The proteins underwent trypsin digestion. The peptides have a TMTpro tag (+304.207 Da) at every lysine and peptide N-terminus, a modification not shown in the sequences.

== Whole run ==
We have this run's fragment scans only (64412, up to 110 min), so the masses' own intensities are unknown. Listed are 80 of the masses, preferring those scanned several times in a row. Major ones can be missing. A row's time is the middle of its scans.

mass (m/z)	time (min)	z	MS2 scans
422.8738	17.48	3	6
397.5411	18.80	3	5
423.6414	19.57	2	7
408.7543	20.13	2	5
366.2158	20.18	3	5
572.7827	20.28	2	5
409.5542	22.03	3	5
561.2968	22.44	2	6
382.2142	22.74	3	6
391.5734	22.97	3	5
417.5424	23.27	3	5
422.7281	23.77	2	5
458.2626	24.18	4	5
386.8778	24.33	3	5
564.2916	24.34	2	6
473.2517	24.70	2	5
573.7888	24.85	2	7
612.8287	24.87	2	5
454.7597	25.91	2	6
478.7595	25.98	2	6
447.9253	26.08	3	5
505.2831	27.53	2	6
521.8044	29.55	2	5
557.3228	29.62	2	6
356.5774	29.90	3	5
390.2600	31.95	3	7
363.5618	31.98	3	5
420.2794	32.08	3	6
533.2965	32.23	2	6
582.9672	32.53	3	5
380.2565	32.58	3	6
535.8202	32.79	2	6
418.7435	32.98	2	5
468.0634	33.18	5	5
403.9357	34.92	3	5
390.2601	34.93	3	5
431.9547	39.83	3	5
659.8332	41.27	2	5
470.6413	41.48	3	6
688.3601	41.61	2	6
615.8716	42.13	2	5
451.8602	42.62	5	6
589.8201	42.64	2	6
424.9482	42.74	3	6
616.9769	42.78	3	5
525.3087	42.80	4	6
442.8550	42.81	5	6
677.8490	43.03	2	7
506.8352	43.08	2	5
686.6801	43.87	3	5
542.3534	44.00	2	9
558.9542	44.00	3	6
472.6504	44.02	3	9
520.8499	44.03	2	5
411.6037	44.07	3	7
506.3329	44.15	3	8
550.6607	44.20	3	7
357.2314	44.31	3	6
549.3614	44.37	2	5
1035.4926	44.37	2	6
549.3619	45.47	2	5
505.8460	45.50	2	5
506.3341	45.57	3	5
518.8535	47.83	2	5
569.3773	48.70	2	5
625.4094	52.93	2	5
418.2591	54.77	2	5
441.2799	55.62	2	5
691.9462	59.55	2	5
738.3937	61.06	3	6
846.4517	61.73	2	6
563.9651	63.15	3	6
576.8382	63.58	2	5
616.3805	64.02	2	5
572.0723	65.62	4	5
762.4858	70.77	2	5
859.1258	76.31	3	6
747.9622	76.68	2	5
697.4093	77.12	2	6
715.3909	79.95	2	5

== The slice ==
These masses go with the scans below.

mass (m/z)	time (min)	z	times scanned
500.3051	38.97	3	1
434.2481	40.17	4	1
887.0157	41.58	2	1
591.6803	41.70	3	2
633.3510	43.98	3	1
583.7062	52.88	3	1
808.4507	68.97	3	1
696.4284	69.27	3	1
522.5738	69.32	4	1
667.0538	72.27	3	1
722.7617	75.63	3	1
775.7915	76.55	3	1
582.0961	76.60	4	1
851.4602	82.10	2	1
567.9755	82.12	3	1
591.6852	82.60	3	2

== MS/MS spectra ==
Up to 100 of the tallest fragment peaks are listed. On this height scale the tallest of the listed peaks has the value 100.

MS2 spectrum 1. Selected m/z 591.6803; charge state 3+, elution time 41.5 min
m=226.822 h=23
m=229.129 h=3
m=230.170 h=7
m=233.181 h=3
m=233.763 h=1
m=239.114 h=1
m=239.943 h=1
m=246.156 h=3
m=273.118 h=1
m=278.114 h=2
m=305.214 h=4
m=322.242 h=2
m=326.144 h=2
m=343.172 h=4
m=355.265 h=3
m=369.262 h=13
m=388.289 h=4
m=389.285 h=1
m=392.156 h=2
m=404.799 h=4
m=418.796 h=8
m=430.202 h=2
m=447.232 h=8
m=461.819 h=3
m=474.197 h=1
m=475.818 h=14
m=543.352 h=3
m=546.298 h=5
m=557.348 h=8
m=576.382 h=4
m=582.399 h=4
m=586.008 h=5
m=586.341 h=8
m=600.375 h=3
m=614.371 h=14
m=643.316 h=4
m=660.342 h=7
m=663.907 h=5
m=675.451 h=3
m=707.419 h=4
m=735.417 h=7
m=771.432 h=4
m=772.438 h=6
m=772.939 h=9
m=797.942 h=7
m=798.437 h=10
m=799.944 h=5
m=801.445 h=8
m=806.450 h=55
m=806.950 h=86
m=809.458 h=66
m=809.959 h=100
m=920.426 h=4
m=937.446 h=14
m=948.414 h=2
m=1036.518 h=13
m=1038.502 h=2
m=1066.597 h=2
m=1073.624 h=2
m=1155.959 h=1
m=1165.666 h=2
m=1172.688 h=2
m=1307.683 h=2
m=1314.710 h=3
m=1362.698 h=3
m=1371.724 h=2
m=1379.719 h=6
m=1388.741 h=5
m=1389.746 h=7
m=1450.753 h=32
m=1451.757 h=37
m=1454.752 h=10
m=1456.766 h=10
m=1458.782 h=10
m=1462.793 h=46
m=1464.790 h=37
Match: KVNYNVSNAR, 99%
What each peak is:
229.129	y2-NH3
246.156	y2
305.214	tag ion
343.172	y3-NH3
369.262	b1^2
418.796	b2^2
430.202	y4-NH3
447.232	y4
475.818	b3^2
546.298	y5
557.348	b4^2
586.008	prec-NH3^3
586.341	prec-NH3^3 M+1
614.371	b5^2
643.316	y6-NH3
660.342	y6
663.907	b6^2
707.419	b7^2
920.426	y8-NH3
937.446	y8
1036.518	y9

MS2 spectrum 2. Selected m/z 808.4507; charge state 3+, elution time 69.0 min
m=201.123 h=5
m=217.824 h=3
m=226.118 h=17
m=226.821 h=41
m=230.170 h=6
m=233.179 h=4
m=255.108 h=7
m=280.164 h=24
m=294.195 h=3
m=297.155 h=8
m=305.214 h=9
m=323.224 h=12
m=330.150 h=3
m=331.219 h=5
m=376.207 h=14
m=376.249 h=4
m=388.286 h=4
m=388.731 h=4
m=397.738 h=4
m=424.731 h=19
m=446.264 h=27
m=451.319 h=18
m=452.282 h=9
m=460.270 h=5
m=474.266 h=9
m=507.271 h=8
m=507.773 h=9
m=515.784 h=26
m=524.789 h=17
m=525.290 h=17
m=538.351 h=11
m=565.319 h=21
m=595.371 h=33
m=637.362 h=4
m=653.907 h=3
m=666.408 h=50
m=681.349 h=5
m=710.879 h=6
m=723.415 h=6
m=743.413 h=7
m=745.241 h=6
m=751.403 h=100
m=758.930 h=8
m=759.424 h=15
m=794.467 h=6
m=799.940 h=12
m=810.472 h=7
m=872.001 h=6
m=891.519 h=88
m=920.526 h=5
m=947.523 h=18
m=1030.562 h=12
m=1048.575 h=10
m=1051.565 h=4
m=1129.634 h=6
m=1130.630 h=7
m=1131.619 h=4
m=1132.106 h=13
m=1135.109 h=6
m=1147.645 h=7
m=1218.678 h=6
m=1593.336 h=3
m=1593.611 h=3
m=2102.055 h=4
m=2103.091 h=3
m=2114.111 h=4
Match: FQGNPVTVANSIPQAGSK, 90%
What each peak is:
201.123	internal VT
226.118	internal PQ
297.155	internal PQA
305.214	tag ion
388.731	y5-H2O^2
397.738	y5^2
446.264	y6^2
451.319	y1
452.282	b1
538.351	y2
595.371	y3
637.362	b3
666.408	y4
723.415	a4
751.403	b4
794.467	y5
891.519	y6
947.523	b6
1030.562	b7-H2O
1048.575	b7
1129.634	b8-H2O
1130.630	b8-H2O M+1
1147.645	b8
1218.678	b9

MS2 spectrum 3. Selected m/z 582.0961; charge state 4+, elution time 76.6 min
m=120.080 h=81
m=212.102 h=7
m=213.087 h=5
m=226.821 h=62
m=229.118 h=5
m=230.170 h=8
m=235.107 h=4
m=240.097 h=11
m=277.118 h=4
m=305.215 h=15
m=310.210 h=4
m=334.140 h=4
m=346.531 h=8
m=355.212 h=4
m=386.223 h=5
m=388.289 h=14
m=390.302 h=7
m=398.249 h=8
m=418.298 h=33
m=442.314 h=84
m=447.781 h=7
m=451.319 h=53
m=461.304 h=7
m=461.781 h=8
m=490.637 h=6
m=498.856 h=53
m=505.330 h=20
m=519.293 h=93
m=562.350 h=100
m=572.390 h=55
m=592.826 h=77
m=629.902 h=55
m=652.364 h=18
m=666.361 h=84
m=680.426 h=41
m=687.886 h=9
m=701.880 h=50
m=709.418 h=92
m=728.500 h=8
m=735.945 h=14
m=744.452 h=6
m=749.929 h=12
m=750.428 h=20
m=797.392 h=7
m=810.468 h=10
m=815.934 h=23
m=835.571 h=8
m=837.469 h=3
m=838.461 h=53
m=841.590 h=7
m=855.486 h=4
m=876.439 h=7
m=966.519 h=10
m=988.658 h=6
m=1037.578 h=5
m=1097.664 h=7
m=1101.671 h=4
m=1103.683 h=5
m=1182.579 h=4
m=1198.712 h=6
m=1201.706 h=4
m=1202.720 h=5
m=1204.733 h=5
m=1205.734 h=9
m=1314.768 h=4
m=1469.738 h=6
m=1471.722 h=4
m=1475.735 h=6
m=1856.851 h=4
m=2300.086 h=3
Match: ISGFEQTDFLKK, 99%
What each peak is:
120.080	immonium F
277.118	internal FE
305.215	tag ion
334.140	internal GFE
390.302	a1
418.298	b1
442.314	y2^2
451.319	y1
498.856	y3^2
505.330	b2
562.350	b3
572.390	y4^2
629.902	y5^2
680.426	y6^2
709.418	b4
735.945	y7-NH3^2
744.452	y7^2
810.468	a5
838.461	b5
966.519	b6

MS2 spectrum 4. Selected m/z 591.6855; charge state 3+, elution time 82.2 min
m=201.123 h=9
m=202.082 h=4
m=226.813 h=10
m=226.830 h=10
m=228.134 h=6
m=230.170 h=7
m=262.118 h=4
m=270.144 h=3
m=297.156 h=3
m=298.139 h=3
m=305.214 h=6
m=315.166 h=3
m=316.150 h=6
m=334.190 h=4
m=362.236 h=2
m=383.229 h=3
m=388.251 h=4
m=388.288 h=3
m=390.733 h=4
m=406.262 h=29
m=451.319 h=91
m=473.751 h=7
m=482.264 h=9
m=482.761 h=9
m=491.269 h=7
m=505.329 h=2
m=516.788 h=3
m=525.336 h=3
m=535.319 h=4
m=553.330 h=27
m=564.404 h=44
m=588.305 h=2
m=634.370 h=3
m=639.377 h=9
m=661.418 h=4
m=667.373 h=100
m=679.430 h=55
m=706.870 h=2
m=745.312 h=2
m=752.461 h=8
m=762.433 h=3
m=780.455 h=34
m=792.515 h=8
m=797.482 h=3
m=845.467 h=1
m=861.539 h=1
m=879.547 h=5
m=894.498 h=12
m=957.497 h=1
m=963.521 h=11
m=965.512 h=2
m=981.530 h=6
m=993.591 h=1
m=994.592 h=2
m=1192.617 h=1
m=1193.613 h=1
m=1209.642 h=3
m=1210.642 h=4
Match: TFNLNSLDIK, 99%
What each peak is:
201.123	internal SL
202.082	internal NS
228.134	internal NL
262.118	internal FN
297.156	internal LNS-H2O
298.139	internal SLD-H2O
305.214	tag ion
315.166	internal LNS
316.150	internal SLD
388.251	y4-NH3^2
406.262	b1
451.319	y1
525.336	a2
535.319	b2-H2O
553.330	b2
564.404	y2
639.377	a3
661.418	y3-H2O
667.373	b3
679.430	y3
752.461	a4
780.455	b4
792.515	y4
861.539	y5-H2O
879.547	y5
894.498	b5
963.521	b6-H2O
981.530	b6
993.591	y6
1192.617	b8-NH3
1193.613	b8-NH3 M+1
1209.642	b8
1210.642	b8 M+1

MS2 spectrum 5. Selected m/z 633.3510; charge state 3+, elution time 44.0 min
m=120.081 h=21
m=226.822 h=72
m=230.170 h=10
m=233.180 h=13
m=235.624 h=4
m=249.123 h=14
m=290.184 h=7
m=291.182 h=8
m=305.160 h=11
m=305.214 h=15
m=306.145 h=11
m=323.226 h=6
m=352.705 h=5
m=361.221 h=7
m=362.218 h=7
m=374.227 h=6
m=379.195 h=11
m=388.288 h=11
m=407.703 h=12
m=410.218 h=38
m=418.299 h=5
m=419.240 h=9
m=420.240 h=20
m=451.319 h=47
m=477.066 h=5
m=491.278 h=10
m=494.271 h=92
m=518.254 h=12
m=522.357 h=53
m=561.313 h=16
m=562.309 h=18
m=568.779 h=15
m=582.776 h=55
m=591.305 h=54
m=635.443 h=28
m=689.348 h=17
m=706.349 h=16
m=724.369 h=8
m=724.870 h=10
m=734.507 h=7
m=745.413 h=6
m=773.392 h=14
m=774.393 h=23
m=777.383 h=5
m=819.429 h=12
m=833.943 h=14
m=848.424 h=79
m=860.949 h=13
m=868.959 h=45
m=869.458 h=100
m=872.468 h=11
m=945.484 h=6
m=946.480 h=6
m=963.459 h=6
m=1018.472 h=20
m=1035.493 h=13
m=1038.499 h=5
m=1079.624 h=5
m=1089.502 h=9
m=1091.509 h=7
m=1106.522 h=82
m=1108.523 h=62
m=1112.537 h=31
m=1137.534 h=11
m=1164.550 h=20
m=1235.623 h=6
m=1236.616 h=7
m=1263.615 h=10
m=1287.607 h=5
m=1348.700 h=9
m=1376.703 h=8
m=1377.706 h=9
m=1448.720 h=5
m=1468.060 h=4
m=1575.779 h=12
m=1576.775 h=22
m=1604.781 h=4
Match: GRGQ(deam)DSEEVIAK, 95%
What each peak is:
305.214	tag ion
352.705	b4^2
410.218	b5^2
451.319	y1
518.254	b7^2
522.357	y2
582.776	b8^2
635.443	y3
724.369	b11^2
724.870	b11^2 M+1
734.507	y4
819.429	b5
1018.472	b7-NH3
1035.493	b7
1079.624	y7
1164.550	b8
1235.623	a9
1236.616	a9 M+1
1263.615	b9
1348.700	a10
1376.703	b10
1377.706	b10 M+1

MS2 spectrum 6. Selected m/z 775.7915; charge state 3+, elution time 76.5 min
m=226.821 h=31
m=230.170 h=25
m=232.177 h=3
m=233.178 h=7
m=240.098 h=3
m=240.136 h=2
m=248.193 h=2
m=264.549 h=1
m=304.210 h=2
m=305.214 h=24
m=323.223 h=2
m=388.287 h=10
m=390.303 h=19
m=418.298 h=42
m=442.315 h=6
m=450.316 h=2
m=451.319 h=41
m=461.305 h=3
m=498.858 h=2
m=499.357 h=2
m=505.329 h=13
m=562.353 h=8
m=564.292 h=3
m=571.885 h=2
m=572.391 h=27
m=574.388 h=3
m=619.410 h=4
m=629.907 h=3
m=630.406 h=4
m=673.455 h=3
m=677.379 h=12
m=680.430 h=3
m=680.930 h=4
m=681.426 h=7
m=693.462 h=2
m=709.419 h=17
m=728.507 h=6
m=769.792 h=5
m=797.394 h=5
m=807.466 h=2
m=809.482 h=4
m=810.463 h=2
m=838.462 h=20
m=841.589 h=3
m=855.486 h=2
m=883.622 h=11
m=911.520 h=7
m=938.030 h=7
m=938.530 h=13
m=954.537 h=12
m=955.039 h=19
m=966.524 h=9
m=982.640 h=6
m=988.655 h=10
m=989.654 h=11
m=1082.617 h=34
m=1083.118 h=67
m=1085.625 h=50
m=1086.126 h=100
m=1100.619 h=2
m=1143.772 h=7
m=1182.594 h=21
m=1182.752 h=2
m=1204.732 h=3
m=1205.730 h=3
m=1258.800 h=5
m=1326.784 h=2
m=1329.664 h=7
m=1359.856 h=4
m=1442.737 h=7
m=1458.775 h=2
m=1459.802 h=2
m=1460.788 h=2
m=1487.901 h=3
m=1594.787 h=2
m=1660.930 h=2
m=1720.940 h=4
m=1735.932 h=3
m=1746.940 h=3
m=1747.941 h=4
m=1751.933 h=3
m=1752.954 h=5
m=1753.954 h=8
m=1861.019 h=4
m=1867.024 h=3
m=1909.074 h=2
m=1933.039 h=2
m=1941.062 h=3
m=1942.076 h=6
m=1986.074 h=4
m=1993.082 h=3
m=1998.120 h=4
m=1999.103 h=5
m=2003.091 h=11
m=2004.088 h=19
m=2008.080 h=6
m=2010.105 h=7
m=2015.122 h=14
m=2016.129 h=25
The same neutral mass as scan 3, at another charge and at about the same time. The peaks in common include scan 3's b5, b6, y1, y2^2, y3^2, y4^2, y5^2 and y6^2.
Match: ISGFEQTDFLKK, 99%
What each peak is:
305.214	tag ion
390.303	a1
418.298	b1
442.315	y2^2
451.319	y1
498.858	y3^2
499.357	y3^2 M+1
505.329	b2
562.353	b3
572.391	y4^2
629.907	y5^2
630.406	y5^2 M+1
680.430	y6^2
680.930	y6^2 M+1
681.426	a4
693.462	internal FLK
709.419	b4
769.792	prec-H2O^3
810.463	a5
838.462	b5
883.622	y2
938.030	b11^2
938.530	a6
954.537	y11^2
955.039	y11^2 M+1
966.524	b6
1143.772	y4
1182.594	b8
1258.800	y5
1329.664	b9
1359.856	y6
1442.737	b10
1487.901	y7

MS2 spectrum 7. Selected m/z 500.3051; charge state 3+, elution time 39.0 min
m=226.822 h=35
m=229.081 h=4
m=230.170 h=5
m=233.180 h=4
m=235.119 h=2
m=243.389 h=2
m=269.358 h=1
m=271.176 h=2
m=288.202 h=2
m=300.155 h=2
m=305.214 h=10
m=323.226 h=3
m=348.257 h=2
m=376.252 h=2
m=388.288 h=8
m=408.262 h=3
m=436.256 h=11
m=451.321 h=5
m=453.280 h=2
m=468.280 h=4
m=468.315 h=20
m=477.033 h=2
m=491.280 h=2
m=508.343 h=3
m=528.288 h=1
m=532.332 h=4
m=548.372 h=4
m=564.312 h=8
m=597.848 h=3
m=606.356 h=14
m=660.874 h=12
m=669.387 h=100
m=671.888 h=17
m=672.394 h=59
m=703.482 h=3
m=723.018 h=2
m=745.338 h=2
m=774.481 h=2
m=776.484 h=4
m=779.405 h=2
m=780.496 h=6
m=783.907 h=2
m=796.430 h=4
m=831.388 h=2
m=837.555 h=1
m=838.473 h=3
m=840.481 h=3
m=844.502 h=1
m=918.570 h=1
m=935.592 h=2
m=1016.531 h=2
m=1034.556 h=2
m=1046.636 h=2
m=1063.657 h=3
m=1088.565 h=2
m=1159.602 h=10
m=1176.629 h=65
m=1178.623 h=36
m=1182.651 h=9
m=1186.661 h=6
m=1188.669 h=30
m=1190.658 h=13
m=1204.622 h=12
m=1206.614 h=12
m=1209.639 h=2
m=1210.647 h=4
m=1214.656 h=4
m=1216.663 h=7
Match: MQSQKIR, 90%
What each peak is:
271.176	y2-NH3
288.202	y2
305.214	tag ion
408.262	a1
436.256	b1
532.332	y6^2
564.312	b2
597.848	b5-NH3^2
606.356	b5^2
703.482	y3-NH3
779.405	b4
918.570	y5-NH3
935.592	y5
1046.636	y6-NH3
1063.657	y6

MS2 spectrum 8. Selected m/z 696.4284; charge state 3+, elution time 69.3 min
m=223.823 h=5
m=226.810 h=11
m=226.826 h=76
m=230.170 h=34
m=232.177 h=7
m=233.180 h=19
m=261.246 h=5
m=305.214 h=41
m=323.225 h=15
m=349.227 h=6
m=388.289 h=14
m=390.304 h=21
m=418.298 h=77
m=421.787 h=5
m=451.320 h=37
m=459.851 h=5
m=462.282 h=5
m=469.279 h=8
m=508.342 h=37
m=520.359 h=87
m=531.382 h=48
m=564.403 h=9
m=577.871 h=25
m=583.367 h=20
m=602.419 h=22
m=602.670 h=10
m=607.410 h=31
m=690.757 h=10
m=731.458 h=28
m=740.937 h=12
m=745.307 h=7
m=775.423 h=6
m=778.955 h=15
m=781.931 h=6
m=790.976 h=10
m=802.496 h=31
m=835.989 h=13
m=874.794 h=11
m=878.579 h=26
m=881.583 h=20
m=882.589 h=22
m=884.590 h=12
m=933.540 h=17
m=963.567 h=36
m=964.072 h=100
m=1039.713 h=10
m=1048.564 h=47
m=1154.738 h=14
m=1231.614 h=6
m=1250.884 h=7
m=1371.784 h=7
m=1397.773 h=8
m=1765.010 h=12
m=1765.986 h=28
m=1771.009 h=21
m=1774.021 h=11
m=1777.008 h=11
Match: LIAEAMDKVGK, 99%
What each peak is:
305.214	tag ion
390.304	a1
418.298	b1
451.320	y1
508.342	y2
520.359	y4^2
531.382	b2
577.871	y5^2
602.419	b3
607.410	y3
690.757	prec-NH3^3
731.458	b4
740.937	b8^2
778.955	y9^2
802.496	b5
933.540	b6
1039.713	y4
1048.564	b7
1154.738	y5

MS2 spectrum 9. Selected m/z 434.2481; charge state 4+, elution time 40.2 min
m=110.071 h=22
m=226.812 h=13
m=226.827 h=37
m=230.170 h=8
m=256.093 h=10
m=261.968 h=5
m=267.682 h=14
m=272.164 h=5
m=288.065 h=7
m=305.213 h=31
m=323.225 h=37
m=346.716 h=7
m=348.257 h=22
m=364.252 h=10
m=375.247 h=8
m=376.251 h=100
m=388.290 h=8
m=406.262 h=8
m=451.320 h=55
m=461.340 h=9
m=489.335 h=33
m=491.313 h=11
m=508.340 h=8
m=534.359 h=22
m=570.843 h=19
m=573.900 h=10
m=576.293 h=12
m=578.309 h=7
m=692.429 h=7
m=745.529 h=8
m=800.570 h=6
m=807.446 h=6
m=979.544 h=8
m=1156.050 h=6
Match: not identified

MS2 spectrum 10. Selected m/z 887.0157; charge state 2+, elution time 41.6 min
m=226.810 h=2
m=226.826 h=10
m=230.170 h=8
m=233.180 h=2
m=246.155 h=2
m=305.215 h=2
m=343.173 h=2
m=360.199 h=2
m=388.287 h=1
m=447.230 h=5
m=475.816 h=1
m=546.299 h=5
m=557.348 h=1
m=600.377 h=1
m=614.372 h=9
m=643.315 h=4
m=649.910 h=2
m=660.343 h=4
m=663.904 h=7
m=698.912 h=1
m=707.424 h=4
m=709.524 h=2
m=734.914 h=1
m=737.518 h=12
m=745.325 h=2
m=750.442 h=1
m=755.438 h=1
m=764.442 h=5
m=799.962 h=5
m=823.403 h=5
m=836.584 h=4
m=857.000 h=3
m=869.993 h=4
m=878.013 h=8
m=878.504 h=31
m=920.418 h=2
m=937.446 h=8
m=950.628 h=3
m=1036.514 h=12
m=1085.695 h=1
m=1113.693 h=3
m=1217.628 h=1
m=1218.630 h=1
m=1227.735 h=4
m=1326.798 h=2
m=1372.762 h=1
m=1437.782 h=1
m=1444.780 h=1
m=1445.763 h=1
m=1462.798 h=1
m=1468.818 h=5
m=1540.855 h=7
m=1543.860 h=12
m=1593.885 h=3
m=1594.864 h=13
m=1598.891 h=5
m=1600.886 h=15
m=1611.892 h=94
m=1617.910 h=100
Same neutral mass as scan 1, in a different charge state and at about the same time. Shared peaks include that scan's b6^2, b7^2, y2, y4, y5, y6, y8 and y9.
Match: KVNYNVSNAR, 99%
What each peak is:
246.155	y2
305.215	tag ion
343.173	y3-NH3
360.199	y3
447.230	y4
546.299	y5
614.372	b5^2
643.315	y6-NH3
660.343	y6
663.904	b6^2
698.912	b7-NH3^2
707.424	b7^2
709.524	a1
737.518	b1
755.438	b8-H2O^2
764.442	b8^2
799.962	b9^2
823.403	y7
836.584	b2
878.013	prec-H2O^2
878.504	prec-NH3^2
920.418	y8-NH3
937.446	y8
950.628	b3
1036.514	y9
1085.695	a4
1113.693	b4
1227.735	b5
1326.798	b6

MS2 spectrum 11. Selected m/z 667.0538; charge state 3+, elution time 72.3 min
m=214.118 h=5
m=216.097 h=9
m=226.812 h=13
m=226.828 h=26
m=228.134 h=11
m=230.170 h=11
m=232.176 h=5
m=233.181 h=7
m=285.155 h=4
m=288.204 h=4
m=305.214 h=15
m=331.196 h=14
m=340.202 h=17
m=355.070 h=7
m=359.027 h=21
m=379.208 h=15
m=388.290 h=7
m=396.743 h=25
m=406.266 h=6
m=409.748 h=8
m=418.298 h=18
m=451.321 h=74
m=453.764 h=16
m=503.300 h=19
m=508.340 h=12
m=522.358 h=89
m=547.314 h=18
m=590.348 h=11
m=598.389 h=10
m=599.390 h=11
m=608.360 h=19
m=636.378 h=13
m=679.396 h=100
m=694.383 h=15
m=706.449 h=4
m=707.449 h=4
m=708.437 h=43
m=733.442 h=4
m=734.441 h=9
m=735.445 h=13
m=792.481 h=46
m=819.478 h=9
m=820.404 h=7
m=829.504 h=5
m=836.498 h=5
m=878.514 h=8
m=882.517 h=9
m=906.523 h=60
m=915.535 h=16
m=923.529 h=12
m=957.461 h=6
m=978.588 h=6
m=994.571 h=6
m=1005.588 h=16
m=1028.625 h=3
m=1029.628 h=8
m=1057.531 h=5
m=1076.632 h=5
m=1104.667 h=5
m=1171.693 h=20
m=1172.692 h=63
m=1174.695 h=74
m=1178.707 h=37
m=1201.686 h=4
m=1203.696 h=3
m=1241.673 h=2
Match: TTTAINVASQWAK, 99%
What each peak is:
214.118	internal NV
216.097	internal SQ
228.134	internal IN
285.155	internal NVA
305.214	tag ion
406.266	b1
451.321	y1
522.358	y2
590.348	b3-H2O
608.360	b3
679.396	b4
708.437	y3
792.481	b5
819.478	y4-NH3
836.498	y4
906.523	b6
923.529	y5
994.571	y6
1005.588	b7
1076.632	b8

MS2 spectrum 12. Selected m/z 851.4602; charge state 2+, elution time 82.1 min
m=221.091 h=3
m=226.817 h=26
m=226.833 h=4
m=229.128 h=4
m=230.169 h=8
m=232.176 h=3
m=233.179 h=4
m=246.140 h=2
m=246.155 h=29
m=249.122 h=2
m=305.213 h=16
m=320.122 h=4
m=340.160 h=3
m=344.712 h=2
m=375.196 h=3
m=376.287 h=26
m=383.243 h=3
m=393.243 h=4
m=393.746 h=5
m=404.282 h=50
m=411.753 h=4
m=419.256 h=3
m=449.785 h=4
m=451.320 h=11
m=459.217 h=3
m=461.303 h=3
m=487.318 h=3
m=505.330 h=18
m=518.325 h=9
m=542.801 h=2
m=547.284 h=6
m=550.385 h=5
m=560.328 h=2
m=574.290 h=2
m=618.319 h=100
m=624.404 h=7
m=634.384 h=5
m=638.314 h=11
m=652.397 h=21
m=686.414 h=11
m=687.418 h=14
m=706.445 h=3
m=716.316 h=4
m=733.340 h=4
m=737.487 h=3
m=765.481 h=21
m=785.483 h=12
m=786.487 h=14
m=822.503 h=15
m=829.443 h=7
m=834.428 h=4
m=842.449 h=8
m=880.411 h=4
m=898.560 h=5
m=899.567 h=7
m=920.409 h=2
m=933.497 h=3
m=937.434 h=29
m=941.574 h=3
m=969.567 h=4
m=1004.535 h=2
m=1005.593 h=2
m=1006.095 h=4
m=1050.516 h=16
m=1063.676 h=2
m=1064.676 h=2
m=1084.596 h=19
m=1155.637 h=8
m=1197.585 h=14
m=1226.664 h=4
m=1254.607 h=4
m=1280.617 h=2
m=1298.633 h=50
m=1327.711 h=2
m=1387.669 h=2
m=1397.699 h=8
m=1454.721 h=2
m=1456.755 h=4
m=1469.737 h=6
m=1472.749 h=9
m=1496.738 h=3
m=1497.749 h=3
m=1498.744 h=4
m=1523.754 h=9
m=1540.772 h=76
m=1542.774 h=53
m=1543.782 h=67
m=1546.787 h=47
Match: VTFLGFDAATEAR, 99%
What each peak is:
229.128	y2-NH3
246.155	y2
249.122	internal TF
305.213	tag ion
320.122	internal GFD
375.196	y3
376.287	a1
404.282	b1
459.217	y4-NH3
487.318	b2-H2O
505.330	b2
547.284	y5
618.319	y6
624.404	a3
634.384	b3-H2O
652.397	b3
716.316	y7-NH3
733.340	y7
737.487	a4
765.481	b4
822.503	b5
842.449	prec-H2O^2
880.411	y8
920.409	y9-NH3
937.434	y9
941.574	a6
969.567	b6
1050.516	y10
1084.596	b7
1155.637	b8
1197.585	y11
1226.664	b9
1280.617	y12-H2O
1298.633	y12
1327.711	b10
1456.755	b11

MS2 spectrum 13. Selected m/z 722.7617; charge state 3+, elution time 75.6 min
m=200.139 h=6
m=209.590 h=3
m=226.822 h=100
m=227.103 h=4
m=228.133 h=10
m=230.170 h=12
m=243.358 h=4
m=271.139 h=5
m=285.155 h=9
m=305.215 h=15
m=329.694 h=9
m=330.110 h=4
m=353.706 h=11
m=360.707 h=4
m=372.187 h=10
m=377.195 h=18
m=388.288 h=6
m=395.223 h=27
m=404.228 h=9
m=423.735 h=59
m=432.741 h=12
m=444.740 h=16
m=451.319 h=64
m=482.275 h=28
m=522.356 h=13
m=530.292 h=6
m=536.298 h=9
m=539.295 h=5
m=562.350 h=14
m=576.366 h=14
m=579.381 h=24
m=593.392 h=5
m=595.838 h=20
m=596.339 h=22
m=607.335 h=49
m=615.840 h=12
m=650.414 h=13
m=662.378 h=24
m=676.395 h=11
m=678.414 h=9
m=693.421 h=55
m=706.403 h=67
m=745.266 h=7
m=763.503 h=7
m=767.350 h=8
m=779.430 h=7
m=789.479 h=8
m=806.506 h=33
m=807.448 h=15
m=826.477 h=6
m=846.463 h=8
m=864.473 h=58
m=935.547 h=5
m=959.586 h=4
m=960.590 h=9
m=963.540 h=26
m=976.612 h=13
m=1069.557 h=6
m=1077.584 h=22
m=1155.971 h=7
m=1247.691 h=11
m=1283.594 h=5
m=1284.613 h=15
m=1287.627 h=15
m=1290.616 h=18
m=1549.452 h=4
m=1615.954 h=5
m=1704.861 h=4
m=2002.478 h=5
Match: SSGAVTGVNLGILNQK, 99%
What each peak is:
200.139	internal NL-CO
228.133	internal NL
271.139	internal GVN
285.155	internal NLG
305.215	tag ion
372.187	internal TGVN
451.319	y1
536.298	b3
562.350	y2-NH3
579.381	y2
607.335	b4
676.395	y3-NH3
678.414	a5
693.421	y3
706.403	b5
789.479	y4-NH3
806.506	y4
807.448	b6
846.463	b7-H2O
864.473	b7
935.547	a8
959.586	y6-NH3
963.540	b8
976.612	y6
1077.584	b9
1247.691	b11

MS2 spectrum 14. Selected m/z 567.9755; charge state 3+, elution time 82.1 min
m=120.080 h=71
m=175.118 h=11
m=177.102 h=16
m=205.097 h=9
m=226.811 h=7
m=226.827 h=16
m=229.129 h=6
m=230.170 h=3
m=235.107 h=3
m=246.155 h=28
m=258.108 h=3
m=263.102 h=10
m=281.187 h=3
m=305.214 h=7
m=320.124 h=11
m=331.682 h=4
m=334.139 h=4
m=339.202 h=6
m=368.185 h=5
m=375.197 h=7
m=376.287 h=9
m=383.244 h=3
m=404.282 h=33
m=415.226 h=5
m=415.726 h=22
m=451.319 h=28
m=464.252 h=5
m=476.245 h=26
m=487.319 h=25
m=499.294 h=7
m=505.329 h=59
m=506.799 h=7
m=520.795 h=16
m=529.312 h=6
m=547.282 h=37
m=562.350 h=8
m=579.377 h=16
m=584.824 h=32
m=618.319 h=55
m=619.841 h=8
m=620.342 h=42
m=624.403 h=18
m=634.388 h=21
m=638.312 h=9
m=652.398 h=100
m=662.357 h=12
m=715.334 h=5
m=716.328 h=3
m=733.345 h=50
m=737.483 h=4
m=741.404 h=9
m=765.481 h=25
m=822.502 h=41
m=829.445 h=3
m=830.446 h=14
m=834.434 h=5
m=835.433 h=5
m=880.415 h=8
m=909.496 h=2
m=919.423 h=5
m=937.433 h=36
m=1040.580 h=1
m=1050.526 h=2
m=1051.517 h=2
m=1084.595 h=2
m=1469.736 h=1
The same neutral mass as scan 12, in a different charge state and at about the same time. Recurring here: that scan's y2, y3, y5, y6, y7, y8, y9 and y10.
Match: VTFLGFDAATEAR, 99%
What each peak is:
120.080	immonium F
175.118	y1
177.102	internal GF-CO
205.097	internal GF
229.129	y2-NH3
235.107	internal FD-CO
246.155	y2
258.108	internal DAA
263.102	internal FD
305.214	tag ion
320.124	internal GFD
334.139	internal FDA
375.197	y3
376.287	a1
404.282	b1
476.245	y4
487.319	b2-H2O
505.329	b2
547.282	y5
618.319	y6
624.403	a3
634.388	b3-H2O
652.398	b3
715.334	y7-H2O
733.345	y7
737.483	a4
765.481	b4
822.502	b5
880.415	y8
919.423	y9-H2O
937.433	y9
1050.526	y10
1084.595	b7

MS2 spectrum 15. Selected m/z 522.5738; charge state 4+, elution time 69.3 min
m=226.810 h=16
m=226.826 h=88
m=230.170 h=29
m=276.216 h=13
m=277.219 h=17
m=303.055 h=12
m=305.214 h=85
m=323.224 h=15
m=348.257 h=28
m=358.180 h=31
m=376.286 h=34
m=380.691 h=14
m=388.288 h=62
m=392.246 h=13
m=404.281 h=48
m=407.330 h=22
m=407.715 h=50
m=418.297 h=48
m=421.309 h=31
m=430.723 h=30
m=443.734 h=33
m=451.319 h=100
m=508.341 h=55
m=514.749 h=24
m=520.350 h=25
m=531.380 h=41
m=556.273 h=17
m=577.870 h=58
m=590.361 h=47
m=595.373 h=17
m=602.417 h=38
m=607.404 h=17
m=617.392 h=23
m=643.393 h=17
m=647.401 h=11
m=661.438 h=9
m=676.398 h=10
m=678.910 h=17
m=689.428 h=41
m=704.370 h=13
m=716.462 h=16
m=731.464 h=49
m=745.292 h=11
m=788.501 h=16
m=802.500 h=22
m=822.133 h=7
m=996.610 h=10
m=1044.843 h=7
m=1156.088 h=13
The same neutral mass as scan 8, at another charge and at about the same time. The peaks in common include that scan's b3, b4, b5, y1, y2, y3, y4^2 and y5^2.
Match: LIAEAMDKVGK, 99%
What each peak is:
305.214	tag ion
418.297	b1
451.319	y1
508.341	y2
520.350	y4^2
531.380	b2
577.870	y5^2
602.417	b3
607.404	y3
643.393	y6^2
647.401	internal DKV
678.910	y7^2
731.464	b4
802.500	b5

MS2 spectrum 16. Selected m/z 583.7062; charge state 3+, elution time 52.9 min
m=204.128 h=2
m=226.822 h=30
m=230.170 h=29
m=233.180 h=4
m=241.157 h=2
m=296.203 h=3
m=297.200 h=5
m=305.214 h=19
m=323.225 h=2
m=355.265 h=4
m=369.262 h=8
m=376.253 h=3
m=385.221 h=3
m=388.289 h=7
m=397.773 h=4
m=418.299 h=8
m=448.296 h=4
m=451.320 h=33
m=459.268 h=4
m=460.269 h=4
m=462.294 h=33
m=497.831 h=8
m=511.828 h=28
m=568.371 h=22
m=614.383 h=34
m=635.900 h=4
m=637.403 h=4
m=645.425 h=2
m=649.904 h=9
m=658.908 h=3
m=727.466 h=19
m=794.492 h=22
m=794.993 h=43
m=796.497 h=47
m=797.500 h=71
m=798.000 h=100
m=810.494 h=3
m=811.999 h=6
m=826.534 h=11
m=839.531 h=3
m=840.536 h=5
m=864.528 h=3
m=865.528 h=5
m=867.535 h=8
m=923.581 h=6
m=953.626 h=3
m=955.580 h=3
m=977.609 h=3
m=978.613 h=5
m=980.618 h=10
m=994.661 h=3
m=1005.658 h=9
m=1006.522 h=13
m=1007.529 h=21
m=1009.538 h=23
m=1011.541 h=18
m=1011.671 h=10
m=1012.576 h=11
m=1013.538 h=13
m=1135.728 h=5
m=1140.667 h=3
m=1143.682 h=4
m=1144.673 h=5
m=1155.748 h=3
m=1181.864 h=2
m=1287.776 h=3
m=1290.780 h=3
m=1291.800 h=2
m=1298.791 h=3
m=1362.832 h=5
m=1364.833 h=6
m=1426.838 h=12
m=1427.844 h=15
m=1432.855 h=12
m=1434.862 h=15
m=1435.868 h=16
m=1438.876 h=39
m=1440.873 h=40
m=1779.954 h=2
Match: KGEVIYK, 99%
What each peak is:
305.214	tag ion
369.262	b1^2
397.773	b2^2
451.320	y1
462.294	b3^2
511.828	b4^2
568.371	b5^2
614.383	y2
649.904	b6^2
727.466	y3
826.534	y4
923.581	b3
955.580	y5
1135.728	b5
1298.791	b6

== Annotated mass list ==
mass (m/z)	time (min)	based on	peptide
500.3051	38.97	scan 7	MQSQKIR
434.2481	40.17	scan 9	no label
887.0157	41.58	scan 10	KVNYNVSNAR
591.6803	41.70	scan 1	KVNYNVSNAR
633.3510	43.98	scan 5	GRGQ(deam)DSEEVIAK
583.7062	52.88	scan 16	KGEVIYK
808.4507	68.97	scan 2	FQGNPVTVANSIPQAGSK
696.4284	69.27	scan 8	LIAEAMDKVGK
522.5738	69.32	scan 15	LIAEAMDKVGK
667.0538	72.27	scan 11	TTTAINVASQWAK
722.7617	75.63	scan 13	SSGAVTGVNLGILNQK
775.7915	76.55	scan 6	ISGFEQTDFLKK
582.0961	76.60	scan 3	ISGFEQTDFLKK
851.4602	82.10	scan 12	VTFLGFDAATEAR
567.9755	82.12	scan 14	VTFLGFDAATEAR
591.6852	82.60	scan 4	TFNLNSLDIK